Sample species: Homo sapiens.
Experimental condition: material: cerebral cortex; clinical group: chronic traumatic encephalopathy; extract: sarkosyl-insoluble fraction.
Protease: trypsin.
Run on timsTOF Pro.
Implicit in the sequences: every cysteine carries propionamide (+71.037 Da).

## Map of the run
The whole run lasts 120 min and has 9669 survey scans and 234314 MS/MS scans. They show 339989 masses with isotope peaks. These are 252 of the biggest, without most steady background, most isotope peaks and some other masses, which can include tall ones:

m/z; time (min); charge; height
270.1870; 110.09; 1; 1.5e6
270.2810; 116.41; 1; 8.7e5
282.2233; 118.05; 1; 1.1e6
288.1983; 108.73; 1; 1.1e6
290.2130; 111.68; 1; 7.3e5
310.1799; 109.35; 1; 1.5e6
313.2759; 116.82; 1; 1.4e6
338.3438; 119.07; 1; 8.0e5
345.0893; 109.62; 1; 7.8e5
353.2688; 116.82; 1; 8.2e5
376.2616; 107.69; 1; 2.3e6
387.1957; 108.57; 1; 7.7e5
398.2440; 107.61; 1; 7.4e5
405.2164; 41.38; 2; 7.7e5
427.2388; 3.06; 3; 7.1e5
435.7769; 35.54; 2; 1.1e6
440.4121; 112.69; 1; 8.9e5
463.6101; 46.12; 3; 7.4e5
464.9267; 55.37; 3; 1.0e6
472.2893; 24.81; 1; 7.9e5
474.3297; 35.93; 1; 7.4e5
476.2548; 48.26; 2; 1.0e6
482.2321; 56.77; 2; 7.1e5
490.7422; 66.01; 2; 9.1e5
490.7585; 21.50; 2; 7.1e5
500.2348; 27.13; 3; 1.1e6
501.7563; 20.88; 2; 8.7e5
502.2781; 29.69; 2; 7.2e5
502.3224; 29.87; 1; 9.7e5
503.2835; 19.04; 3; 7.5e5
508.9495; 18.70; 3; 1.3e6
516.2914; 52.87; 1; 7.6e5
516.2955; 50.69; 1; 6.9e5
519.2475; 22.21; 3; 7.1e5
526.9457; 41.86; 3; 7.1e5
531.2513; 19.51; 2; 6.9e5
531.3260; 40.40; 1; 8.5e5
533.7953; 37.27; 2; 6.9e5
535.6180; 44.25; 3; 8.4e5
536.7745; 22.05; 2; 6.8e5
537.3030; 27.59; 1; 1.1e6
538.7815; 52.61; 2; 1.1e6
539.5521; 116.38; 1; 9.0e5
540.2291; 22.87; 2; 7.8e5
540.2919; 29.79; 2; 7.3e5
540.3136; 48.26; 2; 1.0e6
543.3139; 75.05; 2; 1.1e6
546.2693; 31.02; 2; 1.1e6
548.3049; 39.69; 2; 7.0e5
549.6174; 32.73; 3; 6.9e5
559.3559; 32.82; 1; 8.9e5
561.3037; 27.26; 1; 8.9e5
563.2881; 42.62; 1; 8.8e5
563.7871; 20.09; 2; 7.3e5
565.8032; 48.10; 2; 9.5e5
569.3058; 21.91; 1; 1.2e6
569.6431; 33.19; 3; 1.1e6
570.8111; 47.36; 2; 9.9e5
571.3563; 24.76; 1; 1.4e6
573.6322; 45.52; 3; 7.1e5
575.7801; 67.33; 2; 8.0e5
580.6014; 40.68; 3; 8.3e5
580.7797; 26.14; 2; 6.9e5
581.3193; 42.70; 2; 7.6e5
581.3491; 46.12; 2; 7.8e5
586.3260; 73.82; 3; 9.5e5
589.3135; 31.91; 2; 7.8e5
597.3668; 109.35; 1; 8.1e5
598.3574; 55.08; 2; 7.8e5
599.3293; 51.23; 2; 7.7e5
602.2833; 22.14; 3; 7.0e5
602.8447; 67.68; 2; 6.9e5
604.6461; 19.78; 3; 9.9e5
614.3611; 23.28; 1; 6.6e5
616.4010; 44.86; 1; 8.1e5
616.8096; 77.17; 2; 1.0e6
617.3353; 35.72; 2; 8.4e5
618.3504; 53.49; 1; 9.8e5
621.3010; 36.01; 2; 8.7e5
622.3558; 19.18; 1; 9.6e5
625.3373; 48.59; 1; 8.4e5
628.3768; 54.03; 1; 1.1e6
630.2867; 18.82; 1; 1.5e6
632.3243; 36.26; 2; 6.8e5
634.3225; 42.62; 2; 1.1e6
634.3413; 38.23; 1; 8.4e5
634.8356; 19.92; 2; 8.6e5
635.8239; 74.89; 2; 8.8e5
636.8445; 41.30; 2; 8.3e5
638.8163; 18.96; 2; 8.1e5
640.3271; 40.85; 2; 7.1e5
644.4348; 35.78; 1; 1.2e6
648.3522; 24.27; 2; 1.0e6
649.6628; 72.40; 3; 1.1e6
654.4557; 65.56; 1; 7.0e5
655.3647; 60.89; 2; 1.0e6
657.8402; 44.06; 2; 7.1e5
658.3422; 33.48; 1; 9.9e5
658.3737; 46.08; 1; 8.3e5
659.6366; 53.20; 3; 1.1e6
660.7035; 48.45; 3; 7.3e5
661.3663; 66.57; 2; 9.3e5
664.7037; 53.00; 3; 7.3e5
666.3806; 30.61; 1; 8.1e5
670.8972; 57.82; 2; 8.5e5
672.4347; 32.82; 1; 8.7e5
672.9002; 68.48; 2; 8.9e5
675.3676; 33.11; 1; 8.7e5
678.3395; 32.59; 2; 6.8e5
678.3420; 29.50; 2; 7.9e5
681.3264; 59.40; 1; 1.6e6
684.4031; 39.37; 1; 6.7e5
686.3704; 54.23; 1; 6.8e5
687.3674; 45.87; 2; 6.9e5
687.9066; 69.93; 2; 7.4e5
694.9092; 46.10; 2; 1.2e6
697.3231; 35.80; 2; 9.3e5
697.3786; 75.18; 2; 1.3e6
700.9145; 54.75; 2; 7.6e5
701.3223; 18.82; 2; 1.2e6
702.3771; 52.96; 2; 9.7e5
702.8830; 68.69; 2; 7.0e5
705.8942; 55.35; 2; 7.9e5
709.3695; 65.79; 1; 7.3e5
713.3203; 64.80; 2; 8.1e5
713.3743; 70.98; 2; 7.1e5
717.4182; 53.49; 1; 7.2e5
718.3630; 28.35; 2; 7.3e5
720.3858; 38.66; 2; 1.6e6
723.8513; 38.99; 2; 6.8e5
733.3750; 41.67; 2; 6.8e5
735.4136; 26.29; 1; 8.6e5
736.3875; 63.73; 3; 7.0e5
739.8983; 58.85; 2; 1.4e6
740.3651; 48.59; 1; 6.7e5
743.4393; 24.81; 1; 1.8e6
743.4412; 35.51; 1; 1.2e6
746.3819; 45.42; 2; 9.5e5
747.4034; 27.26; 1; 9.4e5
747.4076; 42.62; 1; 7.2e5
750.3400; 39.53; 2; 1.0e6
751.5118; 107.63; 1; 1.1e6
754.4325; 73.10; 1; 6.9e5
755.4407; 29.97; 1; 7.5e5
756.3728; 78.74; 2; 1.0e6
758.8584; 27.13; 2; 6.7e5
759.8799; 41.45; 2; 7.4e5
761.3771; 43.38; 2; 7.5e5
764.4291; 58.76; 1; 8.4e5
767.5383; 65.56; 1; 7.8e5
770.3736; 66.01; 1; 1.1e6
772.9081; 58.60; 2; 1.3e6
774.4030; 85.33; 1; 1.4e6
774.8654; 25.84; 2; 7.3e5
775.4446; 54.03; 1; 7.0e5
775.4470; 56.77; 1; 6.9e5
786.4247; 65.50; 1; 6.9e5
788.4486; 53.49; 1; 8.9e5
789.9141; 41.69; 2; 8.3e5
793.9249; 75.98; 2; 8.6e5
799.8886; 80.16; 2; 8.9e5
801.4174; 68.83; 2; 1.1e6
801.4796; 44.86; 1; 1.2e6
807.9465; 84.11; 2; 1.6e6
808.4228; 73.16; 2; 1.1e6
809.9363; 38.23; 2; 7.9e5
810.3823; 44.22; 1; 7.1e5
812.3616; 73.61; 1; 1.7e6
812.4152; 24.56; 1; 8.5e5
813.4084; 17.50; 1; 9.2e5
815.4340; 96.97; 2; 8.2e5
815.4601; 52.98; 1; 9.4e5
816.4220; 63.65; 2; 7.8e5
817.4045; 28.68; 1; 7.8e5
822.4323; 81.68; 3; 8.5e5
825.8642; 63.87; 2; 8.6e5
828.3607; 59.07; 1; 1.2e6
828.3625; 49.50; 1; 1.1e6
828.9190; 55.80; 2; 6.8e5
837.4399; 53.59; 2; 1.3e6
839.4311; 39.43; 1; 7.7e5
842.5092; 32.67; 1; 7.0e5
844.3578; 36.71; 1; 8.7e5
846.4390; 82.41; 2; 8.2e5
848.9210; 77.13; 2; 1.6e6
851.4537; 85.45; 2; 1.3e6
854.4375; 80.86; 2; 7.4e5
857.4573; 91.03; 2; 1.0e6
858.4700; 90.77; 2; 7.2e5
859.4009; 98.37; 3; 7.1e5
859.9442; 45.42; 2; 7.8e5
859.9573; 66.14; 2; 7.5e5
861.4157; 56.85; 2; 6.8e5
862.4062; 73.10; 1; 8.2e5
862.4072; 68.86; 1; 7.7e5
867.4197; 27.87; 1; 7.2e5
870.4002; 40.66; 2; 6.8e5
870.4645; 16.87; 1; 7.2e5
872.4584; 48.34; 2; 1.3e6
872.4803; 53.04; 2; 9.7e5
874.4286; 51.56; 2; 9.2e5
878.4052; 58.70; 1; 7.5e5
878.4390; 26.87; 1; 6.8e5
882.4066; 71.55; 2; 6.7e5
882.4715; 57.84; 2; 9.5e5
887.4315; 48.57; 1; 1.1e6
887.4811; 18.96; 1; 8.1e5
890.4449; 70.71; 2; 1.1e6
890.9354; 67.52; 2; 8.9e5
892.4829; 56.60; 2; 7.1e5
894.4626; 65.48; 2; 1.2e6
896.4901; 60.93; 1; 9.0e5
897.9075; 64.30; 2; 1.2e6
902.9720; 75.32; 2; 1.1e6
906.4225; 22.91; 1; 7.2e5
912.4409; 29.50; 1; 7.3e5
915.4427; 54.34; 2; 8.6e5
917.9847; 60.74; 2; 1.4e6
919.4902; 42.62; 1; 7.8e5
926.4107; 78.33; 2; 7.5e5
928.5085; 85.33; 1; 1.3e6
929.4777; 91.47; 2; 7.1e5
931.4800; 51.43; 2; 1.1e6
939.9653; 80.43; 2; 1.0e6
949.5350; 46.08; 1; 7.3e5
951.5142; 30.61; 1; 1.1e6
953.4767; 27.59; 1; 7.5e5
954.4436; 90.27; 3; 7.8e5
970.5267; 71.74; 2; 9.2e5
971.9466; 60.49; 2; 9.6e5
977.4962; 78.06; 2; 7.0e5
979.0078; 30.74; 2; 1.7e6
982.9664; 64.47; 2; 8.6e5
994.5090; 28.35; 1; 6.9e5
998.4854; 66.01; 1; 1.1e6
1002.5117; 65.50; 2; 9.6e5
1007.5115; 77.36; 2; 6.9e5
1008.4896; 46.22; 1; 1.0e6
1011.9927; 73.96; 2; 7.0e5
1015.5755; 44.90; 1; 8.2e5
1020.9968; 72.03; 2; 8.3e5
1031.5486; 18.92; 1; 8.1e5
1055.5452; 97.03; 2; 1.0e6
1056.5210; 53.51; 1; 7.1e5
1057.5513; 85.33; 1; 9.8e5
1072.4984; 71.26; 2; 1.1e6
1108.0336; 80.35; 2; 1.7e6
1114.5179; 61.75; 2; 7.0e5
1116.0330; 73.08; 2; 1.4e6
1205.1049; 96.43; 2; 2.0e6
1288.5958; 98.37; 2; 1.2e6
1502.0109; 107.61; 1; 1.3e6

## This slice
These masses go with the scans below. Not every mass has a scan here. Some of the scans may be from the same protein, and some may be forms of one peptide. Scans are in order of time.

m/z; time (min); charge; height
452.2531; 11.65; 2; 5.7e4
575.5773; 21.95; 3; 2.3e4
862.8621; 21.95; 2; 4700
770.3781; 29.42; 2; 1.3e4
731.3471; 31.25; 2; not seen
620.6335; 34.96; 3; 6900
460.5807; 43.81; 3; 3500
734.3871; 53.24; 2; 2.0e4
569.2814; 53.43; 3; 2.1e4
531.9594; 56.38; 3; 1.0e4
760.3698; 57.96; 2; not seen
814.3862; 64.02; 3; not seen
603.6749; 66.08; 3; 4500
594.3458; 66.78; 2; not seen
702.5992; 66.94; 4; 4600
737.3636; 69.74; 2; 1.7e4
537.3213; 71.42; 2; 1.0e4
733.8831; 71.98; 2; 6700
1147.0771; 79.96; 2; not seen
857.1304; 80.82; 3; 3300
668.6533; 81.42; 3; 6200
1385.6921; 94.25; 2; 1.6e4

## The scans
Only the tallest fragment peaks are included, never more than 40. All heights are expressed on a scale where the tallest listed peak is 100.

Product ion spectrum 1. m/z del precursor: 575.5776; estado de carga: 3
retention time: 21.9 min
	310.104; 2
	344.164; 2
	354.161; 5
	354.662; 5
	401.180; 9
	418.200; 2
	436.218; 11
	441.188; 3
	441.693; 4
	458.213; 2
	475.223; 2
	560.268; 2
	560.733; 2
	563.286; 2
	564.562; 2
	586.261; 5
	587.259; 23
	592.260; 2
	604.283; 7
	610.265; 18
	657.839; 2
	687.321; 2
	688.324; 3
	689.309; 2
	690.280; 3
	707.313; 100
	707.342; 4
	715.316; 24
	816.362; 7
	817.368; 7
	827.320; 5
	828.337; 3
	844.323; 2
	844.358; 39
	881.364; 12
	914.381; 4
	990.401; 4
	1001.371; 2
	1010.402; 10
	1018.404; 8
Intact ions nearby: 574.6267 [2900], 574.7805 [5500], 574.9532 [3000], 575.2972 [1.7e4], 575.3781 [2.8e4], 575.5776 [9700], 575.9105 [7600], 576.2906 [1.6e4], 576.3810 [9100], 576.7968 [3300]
Best match: RDEWQECPCSSSR, high
Matched peaks:
707.313 → y6
844.358 → b6
715.316 → b5
587.259 → b4
610.265 → y5
881.364 → y7
436.218 → y4
1010.402 → y8
401.180 → b3
1018.404 → b7
817.368 → a6 M+1
816.362 → a6
827.320 → b6-17
354.161 → y6^2+
441.188 → y7^2+
690.280 → y6-17
687.321 → a5
689.309 → y6-18
418.200 → y4-18
560.733 → y9-18^2+
592.260 → y5-18
1001.371 → b7-17

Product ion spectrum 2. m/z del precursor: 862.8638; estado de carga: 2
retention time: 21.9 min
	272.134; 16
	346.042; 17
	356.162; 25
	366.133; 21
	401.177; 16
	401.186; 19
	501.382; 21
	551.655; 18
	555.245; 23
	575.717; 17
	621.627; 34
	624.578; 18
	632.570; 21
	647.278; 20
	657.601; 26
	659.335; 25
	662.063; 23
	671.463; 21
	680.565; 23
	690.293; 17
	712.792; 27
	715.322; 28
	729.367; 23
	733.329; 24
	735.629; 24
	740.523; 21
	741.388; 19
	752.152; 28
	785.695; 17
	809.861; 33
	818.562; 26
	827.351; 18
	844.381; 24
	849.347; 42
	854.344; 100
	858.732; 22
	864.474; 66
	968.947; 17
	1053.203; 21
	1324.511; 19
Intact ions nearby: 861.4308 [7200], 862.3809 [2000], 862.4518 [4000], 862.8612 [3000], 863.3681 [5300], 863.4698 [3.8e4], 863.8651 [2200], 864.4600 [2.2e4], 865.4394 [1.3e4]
Best match: RDEWQECPCSSSR, fairly high
Matched peaks:
854.344 → precursor-17^2+
715.322 → b5
690.293 → y6-17
272.134 → b2
401.177 → b3

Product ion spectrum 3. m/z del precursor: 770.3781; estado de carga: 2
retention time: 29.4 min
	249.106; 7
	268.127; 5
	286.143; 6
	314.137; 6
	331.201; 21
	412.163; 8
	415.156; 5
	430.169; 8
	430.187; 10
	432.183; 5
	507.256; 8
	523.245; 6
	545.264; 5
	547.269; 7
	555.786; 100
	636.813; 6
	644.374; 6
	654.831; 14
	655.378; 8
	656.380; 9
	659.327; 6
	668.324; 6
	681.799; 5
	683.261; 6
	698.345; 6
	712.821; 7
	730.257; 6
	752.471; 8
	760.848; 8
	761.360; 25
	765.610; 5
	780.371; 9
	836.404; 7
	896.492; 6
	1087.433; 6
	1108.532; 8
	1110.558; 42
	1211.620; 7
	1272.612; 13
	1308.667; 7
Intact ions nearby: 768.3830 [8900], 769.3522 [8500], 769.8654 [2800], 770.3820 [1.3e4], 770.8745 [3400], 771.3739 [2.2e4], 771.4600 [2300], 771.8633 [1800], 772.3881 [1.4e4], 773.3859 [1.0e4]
Best match: GSSPTPPCSPVQPSK, high
Matched peaks:
555.786 → y10^2+
1110.558 → y10
761.360 → precursor-18^2+
331.201 → y3
654.831 → y12^2+
430.187 → b5
507.256 → y9^2+
655.378 → y6
547.269 → y10-17^2+
1211.620 → y11
1308.667 → y12
698.345 → y13^2+

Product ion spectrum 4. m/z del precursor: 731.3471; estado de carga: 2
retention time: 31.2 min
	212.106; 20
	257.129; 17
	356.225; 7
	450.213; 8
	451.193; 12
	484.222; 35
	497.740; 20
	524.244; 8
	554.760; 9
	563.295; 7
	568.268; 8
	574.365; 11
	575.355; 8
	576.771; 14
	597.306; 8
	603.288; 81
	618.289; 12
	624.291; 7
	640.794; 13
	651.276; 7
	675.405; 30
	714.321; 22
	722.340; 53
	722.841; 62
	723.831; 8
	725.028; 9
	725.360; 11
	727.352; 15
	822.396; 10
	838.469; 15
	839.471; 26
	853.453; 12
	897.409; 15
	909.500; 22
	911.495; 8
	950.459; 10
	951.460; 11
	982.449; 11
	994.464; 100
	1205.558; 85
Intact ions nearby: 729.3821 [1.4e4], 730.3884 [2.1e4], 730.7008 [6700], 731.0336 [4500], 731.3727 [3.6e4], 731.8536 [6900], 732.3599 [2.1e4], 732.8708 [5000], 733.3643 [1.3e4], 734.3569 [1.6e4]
Best match: QQPNPGNELCYK, high
Matched peaks:
994.464 → y8
1205.558 → y10
603.288 → y10^2+
722.841 → precursor-17^2+
722.340 → precursor-18^2+
484.222 → y3
497.740 → y8^2+
257.129 → b2
897.409 → y7
451.193 → b4-17
822.396 → y6-18
554.760 → y9^2+
597.306 → y4
450.213 → b4-18

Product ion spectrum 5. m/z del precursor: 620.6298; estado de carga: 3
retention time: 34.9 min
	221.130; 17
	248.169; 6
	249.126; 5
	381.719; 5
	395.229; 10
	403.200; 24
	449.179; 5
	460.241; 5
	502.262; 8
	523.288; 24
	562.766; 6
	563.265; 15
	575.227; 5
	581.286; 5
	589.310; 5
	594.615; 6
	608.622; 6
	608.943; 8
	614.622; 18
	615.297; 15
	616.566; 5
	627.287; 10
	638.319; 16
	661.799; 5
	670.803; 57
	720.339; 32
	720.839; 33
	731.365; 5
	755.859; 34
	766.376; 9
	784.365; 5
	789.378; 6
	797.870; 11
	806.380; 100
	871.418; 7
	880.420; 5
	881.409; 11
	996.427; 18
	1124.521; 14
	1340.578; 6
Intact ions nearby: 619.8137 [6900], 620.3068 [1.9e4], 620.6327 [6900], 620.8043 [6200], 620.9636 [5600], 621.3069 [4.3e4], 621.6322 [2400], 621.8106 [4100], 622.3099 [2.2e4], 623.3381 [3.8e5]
Best match: TFTAVSEKDDQDGAFTK, high
Matched peaks:
806.380 → y15^2+
670.803 → y12^2+
755.859 → y14^2+
720.839 → y13^2+ M+1
720.339 → y13^2+
523.288 → y5
403.200 → b4-18
996.427 → y9
614.622 → precursor-18^3+
221.130 → a2
638.319 → y6
1124.521 → y10
881.409 → y8
395.229 → y3
627.287 → y11^2+
766.376 → y7
502.262 → b5-18
562.766 → y10^2+
249.126 → b2
661.799 → y12-18^2+

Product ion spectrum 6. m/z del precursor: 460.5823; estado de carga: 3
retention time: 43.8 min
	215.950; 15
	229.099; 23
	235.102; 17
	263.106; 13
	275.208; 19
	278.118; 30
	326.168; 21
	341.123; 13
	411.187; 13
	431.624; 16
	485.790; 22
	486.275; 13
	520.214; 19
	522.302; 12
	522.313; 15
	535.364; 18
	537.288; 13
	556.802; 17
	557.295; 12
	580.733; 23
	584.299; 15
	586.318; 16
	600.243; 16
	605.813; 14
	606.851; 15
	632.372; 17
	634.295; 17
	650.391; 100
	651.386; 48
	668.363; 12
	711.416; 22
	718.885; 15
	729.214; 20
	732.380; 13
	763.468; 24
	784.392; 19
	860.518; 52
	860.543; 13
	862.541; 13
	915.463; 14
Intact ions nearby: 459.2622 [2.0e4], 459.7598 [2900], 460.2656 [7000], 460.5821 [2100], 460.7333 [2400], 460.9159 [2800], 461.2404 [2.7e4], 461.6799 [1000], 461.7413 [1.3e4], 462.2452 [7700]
Best match: YNNQPIDFLKK, high
Matched peaks:
650.391 → y5
860.518 → y7
278.118 → b2
763.468 → y6
485.790 → y8-18^2+
326.168 → internal PID
275.208 → y2
520.214 → b4
535.364 → y4
632.372 → y5-18
600.243 → b5-17
486.275 → y8-17^2+

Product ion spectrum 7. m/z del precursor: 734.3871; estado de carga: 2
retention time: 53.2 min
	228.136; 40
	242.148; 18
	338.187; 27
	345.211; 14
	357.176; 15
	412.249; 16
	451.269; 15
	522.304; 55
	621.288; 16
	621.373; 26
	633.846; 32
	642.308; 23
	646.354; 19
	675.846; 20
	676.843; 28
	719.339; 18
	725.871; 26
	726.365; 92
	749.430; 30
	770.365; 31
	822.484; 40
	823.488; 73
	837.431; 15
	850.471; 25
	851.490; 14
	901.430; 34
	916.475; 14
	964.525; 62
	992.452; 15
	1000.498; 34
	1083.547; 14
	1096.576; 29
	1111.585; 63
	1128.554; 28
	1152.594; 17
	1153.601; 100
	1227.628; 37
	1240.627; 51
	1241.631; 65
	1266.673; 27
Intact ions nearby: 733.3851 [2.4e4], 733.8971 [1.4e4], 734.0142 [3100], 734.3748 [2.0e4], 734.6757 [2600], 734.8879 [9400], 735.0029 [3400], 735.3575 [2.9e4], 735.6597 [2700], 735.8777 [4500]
Best match: VQEFNTQVALYR, high
Matched peaks:
1241.631 → y10 M+1
1111.585 → y9
964.525 → y8
522.304 → y4
1240.627 → y10
228.136 → b2
749.430 → y6
338.187 → y2
621.373 → y5
725.871 → precursor-17^2+
850.471 → y7
675.846 → y11-18^2+
719.339 → b6
451.269 → y3
357.176 → b3

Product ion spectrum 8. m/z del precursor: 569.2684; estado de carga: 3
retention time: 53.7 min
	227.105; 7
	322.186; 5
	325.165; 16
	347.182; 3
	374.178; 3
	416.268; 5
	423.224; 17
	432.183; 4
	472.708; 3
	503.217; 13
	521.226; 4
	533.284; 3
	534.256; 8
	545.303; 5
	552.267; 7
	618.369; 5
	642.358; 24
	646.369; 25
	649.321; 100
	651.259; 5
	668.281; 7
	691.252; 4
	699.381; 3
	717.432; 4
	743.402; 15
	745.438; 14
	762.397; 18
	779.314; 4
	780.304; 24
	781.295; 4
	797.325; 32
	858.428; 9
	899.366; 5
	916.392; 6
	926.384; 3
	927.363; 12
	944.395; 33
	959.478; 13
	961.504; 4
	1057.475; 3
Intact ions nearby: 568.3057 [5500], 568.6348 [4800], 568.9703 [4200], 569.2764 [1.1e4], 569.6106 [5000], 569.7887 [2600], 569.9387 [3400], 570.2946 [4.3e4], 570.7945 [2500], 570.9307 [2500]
Best match: QVHCEEFIPEFEK, high
Matched peaks:
649.321 → y5
944.395 → b7
797.325 → b6
780.304 → b6-17
762.397 → y6
423.224 → y3
325.165 → y5^2+
503.217 → internal PEFE
927.363 → b7-17
534.256 → y4-18
227.105 → internal PE
552.267 → y4
668.281 → b5
651.259 → b5-17
521.226 → b4-18
779.314 → b6-18
347.182 → b3-18
472.708 → b7^2+
926.384 → b7-18
1057.475 → b8

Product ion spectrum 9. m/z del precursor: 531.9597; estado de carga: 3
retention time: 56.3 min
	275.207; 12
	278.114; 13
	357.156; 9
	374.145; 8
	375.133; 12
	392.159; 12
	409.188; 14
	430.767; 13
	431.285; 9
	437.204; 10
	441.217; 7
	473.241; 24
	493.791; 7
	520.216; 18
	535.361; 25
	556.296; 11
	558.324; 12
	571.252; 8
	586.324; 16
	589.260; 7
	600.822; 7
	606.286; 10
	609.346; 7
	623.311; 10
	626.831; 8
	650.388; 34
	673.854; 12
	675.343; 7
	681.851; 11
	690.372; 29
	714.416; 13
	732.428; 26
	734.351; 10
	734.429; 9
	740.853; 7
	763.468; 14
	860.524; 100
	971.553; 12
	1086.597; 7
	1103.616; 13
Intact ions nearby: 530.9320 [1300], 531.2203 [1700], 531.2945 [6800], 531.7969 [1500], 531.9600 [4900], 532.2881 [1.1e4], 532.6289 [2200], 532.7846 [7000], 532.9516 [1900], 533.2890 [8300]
Relative to scan 6, the neutral mass is about 214.13 Da heavier. The peaks in common include that scan's y2, y4, y5, y6 and y7. Moved by the same mass: that scan's b4 to 734.351 (b6 here).
Best match: TLYNNQPIDFLKK, high
Matched peaks:
860.524 → y7
650.388 → y5
690.372 → y11^2+
535.361 → y4
473.241 → internal PIDF
520.216 → internal YNNQ
586.324 → internal PIDFL
763.468 → y6
278.114 → internal YN
714.416 → internal PIDFLK
430.767 → y7^2+
275.207 → y2
392.159 → internal YNN
971.553 → y8-17
681.851 → y11-17^2+
734.351 → b6
606.286 → b5
589.260 → b5-17

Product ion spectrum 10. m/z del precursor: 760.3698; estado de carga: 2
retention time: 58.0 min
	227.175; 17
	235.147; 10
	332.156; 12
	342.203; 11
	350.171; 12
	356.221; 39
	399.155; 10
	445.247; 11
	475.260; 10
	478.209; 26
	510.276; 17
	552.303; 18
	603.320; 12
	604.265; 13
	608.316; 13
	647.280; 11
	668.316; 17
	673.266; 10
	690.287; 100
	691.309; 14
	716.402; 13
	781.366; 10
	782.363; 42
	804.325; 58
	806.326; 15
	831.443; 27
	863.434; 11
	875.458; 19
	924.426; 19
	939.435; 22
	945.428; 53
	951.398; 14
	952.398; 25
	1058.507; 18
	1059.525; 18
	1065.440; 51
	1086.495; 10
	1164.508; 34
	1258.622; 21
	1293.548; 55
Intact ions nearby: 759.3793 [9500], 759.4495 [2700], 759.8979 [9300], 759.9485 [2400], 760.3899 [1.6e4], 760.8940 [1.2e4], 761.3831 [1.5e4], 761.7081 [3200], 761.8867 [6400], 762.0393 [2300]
Best match: ILEVNFNPDCER, high
Matched peaks:
690.287 → y5
804.325 → y6
1293.548 → y10
1065.440 → y8
356.221 → b3
1164.508 → y9
478.209 → y3
552.303 → b5-17
227.175 → b2
951.398 → y7
716.402 → b6
342.203 → internal LEV
647.280 → y10^2+
673.266 → y5-17

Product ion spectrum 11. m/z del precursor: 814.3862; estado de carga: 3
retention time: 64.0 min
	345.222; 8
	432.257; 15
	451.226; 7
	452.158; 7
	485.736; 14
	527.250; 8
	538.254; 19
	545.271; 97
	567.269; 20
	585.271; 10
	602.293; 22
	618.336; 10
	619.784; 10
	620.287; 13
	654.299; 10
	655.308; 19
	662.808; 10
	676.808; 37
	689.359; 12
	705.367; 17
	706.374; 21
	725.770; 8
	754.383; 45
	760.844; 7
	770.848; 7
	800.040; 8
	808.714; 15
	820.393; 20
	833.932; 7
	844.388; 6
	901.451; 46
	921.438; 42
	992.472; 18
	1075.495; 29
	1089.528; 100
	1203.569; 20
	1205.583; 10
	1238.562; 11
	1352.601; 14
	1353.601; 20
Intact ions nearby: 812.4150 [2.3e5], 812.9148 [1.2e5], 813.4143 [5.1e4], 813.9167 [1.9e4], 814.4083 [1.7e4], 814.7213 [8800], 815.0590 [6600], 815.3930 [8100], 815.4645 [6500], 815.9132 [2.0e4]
Best match: ARPSDQVFCYNPATDSWSAVR, high
Matched peaks:
1089.528 → y10
545.271 → y10^2+
901.451 → b8
754.383 → b7
921.438 → y8
676.808 → b11^2+
1075.495 → b9
602.293 → y11^2+
1353.601 → b11 M+1
1203.569 → y11
820.393 → y7
538.254 → b9^2+
655.308 → b6
992.472 → y9
705.367 → y6
808.714 → precursor-17^3+
432.257 → y4
1352.601 → b11
620.287 → b10^2+ M+1
1238.562 → b10
618.336 → y5
619.784 → b10^2+
345.222 → y3
527.250 → b5
452.158 → internal CYN
770.848 → y13^2+
451.226 → b8^2+
760.844 → b13^2+
844.388 → y14^2+

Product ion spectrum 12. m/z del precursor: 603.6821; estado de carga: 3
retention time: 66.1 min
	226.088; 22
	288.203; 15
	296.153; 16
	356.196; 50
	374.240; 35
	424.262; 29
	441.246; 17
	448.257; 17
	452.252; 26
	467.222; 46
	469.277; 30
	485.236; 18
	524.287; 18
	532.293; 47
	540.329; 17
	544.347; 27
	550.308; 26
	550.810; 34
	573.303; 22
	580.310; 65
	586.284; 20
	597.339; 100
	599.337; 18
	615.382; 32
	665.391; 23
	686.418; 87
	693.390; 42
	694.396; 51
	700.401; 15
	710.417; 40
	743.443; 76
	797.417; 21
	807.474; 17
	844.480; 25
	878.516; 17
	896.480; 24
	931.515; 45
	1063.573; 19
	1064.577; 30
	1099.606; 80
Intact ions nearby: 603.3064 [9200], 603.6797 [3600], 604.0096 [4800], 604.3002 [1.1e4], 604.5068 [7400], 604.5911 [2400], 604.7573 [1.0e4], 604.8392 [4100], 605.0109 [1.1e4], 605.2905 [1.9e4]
Best match: none found

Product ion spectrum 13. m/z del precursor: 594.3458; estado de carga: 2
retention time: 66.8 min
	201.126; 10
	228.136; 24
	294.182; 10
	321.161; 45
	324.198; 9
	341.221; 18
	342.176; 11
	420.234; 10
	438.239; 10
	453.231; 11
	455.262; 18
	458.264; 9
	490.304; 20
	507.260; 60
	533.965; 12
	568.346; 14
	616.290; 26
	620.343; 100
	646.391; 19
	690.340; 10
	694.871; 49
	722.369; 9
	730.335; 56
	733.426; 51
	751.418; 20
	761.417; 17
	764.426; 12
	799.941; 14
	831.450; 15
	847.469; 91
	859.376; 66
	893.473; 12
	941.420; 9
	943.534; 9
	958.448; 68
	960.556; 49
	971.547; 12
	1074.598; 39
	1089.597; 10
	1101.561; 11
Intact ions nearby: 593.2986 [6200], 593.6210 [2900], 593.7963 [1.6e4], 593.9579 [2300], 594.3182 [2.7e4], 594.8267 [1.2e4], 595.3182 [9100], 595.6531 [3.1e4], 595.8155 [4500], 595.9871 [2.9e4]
Best match: ININILSVCK, high
Matched peaks:
620.343 → y5
847.469 → y7
507.260 → y4
733.426 → y6
960.556 → y8
321.161 → y2
1074.598 → y9
228.136 → b2
455.262 → b4
341.221 → b3
568.346 → b5
342.176 → internal NIN
438.239 → b4-17
420.234 → y3
324.198 → b3-17
943.534 → y8-17

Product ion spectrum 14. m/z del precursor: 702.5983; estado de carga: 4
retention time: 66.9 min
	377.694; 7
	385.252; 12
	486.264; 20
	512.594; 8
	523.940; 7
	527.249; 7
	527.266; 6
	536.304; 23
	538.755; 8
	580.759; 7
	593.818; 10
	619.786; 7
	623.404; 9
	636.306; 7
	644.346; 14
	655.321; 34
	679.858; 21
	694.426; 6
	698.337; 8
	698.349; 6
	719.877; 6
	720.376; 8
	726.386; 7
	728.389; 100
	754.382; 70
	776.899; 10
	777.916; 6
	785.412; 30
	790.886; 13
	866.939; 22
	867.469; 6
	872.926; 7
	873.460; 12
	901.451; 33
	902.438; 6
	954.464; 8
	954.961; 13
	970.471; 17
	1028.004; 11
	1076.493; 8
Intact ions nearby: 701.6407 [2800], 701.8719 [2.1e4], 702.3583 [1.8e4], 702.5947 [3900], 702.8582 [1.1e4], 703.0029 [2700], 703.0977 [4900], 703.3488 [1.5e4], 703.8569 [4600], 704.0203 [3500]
Compared with scan 11, this peptide measures about 366.23 Da heavier. Recurring here: that scan's b5, b6, b7, b8 and b10^2+. Shifted by that mass, divided by the ion's charge: scan 11's y10^2+ to 728.389 (y13^2+ here), y11^2+ to 785.412 (y14^2+ here).
Best match: ARPSDQVFCYNPATDSWSAVRPLR, high
Matched peaks:
728.389 → y13^2+
754.382 → b7
655.321 → b6
901.451 → b8
785.412 → y14^2+
536.304 → y9^2+
866.939 → y15^2+
679.858 → y12^2+
644.346 → y11^2+
385.252 → y3
873.460 → a8
776.899 → y14-17^2+
593.818 → y10^2+
623.404 → y5-17
720.376 → y13-17^2+ M+1
698.337 → precursor-17^4+
726.386 → a7
377.694 → b7^2+
527.249 → b5
636.306 → y16^3+
523.940 → y14^3+
619.786 → b10^2+
719.877 → y13-17^2+
694.426 → y6-17

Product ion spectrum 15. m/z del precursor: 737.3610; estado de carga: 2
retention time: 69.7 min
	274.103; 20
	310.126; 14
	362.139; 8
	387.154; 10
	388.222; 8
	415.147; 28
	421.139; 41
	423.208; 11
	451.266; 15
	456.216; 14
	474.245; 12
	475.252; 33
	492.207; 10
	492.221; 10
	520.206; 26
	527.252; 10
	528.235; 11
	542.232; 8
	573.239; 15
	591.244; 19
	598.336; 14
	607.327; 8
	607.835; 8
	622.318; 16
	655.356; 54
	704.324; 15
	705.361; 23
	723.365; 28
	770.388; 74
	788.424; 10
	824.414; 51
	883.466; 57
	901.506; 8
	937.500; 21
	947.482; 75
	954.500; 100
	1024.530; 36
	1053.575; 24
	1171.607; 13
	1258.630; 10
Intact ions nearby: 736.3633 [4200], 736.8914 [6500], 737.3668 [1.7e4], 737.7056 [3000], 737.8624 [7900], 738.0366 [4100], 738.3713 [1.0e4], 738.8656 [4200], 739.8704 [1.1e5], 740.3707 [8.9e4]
Best match: SADM(+15.99)VALDGFIYR, high
Matched peaks:
954.500 → y8
770.388 → y6
883.466 → y7
655.356 → y5
421.139 → b4
520.206 → b5
1053.575 → y9
705.361 → precursor-64^2+
274.103 → b3
591.244 → b6
451.266 → y3
704.324 → b7
573.239 → b6-18
598.336 → y4
362.139 → internal DM(+15.99)V

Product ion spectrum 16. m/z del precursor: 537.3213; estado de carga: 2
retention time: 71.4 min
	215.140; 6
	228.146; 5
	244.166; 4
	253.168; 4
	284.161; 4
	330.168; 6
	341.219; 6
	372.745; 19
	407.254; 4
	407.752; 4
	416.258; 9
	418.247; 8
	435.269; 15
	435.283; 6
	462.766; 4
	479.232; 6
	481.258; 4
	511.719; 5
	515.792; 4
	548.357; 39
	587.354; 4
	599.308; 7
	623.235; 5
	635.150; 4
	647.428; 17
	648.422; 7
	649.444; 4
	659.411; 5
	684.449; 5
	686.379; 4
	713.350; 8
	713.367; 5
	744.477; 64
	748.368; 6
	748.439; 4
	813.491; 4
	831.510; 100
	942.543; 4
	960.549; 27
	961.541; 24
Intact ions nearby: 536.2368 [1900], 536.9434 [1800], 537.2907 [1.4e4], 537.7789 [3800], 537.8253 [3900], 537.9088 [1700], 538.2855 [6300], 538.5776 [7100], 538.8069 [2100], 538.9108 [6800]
Best match: IESPVLFLR, high
Matched peaks:
831.510 → y7
744.477 → y6
548.357 → y4
960.549 → y8
372.745 → y6^2+
647.428 → y5
435.269 → y3
416.258 → y7^2+
418.247 → y3-17
215.140 → a2
330.168 → b3
813.491 → y7-18
942.543 → y8-18
407.752 → y7-17^2+
407.254 → y7-18^2+
284.161 → internal SPV

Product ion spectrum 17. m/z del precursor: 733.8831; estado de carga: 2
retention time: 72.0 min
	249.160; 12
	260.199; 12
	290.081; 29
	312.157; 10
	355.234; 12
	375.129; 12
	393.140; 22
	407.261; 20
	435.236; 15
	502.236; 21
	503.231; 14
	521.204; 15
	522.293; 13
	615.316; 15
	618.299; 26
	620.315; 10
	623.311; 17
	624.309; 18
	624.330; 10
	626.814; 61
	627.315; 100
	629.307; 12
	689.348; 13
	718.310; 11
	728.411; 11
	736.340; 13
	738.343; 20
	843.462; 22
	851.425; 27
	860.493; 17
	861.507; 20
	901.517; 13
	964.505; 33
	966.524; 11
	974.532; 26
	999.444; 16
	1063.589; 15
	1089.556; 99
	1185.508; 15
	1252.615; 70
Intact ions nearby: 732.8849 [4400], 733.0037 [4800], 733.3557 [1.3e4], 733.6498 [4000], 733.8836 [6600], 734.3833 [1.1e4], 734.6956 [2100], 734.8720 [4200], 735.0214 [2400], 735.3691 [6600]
Best match: TLYN(+0.98)NQPIDFLK, high
Matched peaks:
1089.556 → y9
1252.615 → y10
626.814 → y10^2+
618.299 → y10-17^2+
974.532 → y8
393.140 → internal YN(+0.98)N
843.462 → y7-17
407.261 → y3
860.493 → y7
522.293 → y4
260.199 → y2
718.310 → b6-17

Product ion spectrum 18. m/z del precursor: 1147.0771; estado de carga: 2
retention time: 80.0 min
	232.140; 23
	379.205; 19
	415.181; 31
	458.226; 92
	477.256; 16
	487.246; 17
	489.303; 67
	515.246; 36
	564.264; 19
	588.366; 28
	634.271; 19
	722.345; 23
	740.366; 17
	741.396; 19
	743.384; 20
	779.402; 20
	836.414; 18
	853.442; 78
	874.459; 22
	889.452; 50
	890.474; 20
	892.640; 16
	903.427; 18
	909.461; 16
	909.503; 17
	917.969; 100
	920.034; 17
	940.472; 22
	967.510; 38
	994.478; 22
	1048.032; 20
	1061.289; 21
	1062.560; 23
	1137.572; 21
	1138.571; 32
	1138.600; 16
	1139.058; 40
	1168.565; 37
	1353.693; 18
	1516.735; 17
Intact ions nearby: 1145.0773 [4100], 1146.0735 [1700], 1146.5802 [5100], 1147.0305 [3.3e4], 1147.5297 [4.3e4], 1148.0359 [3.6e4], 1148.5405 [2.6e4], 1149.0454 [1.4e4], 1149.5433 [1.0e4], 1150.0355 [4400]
Best match: ATDAVGPQLSLANCYEVLSAAK as its M+1 isotope, fairly high
Matched peaks:
917.969 → y17^2+
458.226 → b5
853.442 → b9
489.303 → y5
889.452 → y16^2+
967.510 → y18^2+
1168.565 → y10
515.246 → b6
588.366 → y6
722.345 → b8-18
940.472 → b10
1137.572 → precursor-18^2+
836.414 → b9-17
740.366 → b8
909.461 → y17-17^2+

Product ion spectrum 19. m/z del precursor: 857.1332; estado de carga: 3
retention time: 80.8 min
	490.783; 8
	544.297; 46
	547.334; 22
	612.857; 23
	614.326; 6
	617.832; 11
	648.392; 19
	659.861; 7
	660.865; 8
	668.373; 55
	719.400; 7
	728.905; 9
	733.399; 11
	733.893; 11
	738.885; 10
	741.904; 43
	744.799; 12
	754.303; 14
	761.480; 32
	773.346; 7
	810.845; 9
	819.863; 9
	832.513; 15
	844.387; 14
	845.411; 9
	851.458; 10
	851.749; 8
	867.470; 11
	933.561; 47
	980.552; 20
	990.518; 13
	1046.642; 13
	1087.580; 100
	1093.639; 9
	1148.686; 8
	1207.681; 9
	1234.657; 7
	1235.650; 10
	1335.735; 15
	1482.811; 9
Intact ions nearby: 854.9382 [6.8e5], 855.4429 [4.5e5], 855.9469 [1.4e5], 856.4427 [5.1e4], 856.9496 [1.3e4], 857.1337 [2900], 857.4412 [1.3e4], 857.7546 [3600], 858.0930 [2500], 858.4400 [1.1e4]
Best match: LSQERPGVLLNQFPCENLLTVK, fairly high
Matched peaks:
1087.580 → y9
668.373 → b12^2+
544.297 → y9^2+
741.904 → b13^2+
980.552 → b9
1335.735 → b12
990.518 → y8
867.470 → b8
617.832 → y10^2+
733.399 → b13-17^2+
851.458 → precursor-17^3+
1235.650 → y10 M+1
738.885 → y12^2+
1093.639 → b10
1482.811 → b13
1207.681 → b11
490.783 → b9^2+
659.861 → b12-17^2+
1234.657 → y10
614.326 → b5
Likely interfering peptide: TFHETLDCCGSSTLTALTTSVLK/3 at m/z 857.42, with y6 648.392, y7 761.480, y8 832.513, b7 844.387, y9 933.561, y10 1046.642

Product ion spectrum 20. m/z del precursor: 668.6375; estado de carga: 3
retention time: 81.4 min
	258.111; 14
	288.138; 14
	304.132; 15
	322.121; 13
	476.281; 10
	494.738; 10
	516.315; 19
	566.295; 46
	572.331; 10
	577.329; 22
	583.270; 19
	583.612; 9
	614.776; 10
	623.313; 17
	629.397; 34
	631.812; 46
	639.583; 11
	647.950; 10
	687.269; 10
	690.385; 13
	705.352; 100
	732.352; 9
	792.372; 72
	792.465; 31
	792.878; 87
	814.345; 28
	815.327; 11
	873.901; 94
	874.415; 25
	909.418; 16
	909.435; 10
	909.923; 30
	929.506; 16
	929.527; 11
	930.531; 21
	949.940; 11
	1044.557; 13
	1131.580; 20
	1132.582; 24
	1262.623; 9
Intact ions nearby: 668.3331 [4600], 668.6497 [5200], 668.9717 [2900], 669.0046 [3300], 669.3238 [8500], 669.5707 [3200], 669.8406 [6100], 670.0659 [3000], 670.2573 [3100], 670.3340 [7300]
Best match: DAAYCFMSDHYLEVLR, high
Matched peaks:
705.352 → y11^2+
873.901 → y13^2+
792.878 → y12^2+ M+1
792.372 → y12^2+
566.295 → y9^2+
631.812 → y10^2+
629.397 → y5
792.465 → y6
909.923 → y14^2+ M+1
1132.582 → y9 M+1
1131.580 → y9
516.315 → y4
909.418 → y14^2+
258.111 → b3
322.121 → internal CF
1044.557 → y8
929.527 → y7
1262.623 → y10

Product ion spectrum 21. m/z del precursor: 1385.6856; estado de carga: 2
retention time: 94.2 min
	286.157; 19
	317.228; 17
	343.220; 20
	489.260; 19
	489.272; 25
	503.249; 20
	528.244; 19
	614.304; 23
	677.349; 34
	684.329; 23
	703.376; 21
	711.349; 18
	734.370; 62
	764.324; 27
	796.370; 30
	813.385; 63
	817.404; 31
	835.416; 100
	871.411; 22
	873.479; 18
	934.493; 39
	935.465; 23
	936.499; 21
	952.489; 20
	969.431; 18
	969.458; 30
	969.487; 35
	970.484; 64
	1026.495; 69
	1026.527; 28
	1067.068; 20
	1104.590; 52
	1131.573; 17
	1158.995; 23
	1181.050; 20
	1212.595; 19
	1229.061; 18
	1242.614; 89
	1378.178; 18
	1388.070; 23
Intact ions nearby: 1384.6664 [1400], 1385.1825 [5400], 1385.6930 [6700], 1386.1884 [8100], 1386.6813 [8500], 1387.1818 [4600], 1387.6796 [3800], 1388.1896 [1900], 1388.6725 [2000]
Best match: VWGVGN(+0.98)EAGVGPGLGEWAVVTGSTDGIGK, low; else VWGVGNEAGVGPGLGEWAVVTGSTDGIGK as its M+1 isotope, very low
Matched peaks (best match):
835.416 → y9
970.484 → y21-17^2+
734.370 → y8
1104.590 → y12
934.493 → y10
677.349 → y7
817.404 → y9-18
796.370 → b8-18
489.272 → y5
614.304 → b6
871.411 → b9
286.157 → b2

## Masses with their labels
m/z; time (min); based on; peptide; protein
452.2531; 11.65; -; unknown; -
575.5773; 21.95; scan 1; RDEWQECPCSSSR; KBTBD11
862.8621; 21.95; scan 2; RDEWQECPCSSSR; KBTBD11
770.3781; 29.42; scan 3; GSSPTPPCSPVQPSK; STAU2
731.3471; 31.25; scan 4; QQPNPGNELCYK; TTLL12
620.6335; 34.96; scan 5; TFTAVSEKDDQDGAFTK; BLMH
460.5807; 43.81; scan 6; YNNQPIDFLKK; BLMH
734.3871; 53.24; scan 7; VQEFNTQVALYR; RGS7BP
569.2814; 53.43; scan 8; QVHCEEFIPEFEK; TTLL12
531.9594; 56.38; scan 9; TLYNNQPIDFLKK; BLMH
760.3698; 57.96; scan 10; ILEVNFNPDCER; TTLL12
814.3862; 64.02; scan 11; ARPSDQVFCYNPATDSWSAVR; KBTBD11
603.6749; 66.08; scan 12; unknown; -
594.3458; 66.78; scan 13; ININILSVCK; HSD17B12
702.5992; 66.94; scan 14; ARPSDQVFCYNPATDSWSAVRPLR; KBTBD11
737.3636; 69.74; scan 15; SADM(+15.99)VALDGFIYR; KBTBD11
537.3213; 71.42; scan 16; IESPVLFLR; TTLL12
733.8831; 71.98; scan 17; TLYN(+0.98)NQPIDFLK; BLMH
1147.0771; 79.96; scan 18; ATDAVGPQLSLANCYEVLSAAK as its M+1 isotope; KBTBD11
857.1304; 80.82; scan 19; LSQERPGVLLNQFPCENLLTVK; TTLL12
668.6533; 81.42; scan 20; DAAYCFMSDHYLEVLR; KBTBD11
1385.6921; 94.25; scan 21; VWGVGN(+0.98)EAGVGPGLGEWAVVTGSTDGIGK (only a guess); HSD17B12, if the peptide is right

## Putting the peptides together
- Scans 1, 2, 11, 14, 15, 18 and 20: 6 peptides of Kelch repeat and BTB domain-containing protein 11 (KBTBD11, O94819). These scans cover residues 223-244, 253-268, 376-399, 477-489 and 492-504 of its 623 residues.
- Scans 4, 8, 10, 16 and 19: 5 peptides of Tubulin--tyrosine ligase-like protein 12 (TTLL12, Q14166). These scans cover residues 89-100, 347-368, 453-461, 525-537 and 603-614 of its 644 residues.
- Scans 5, 6, 9 and 17: 4 peptides of Bleomycin hydrolase (BLMH, Q13867). These scans cover residues 298-310 and 375-391 of its 455 residues.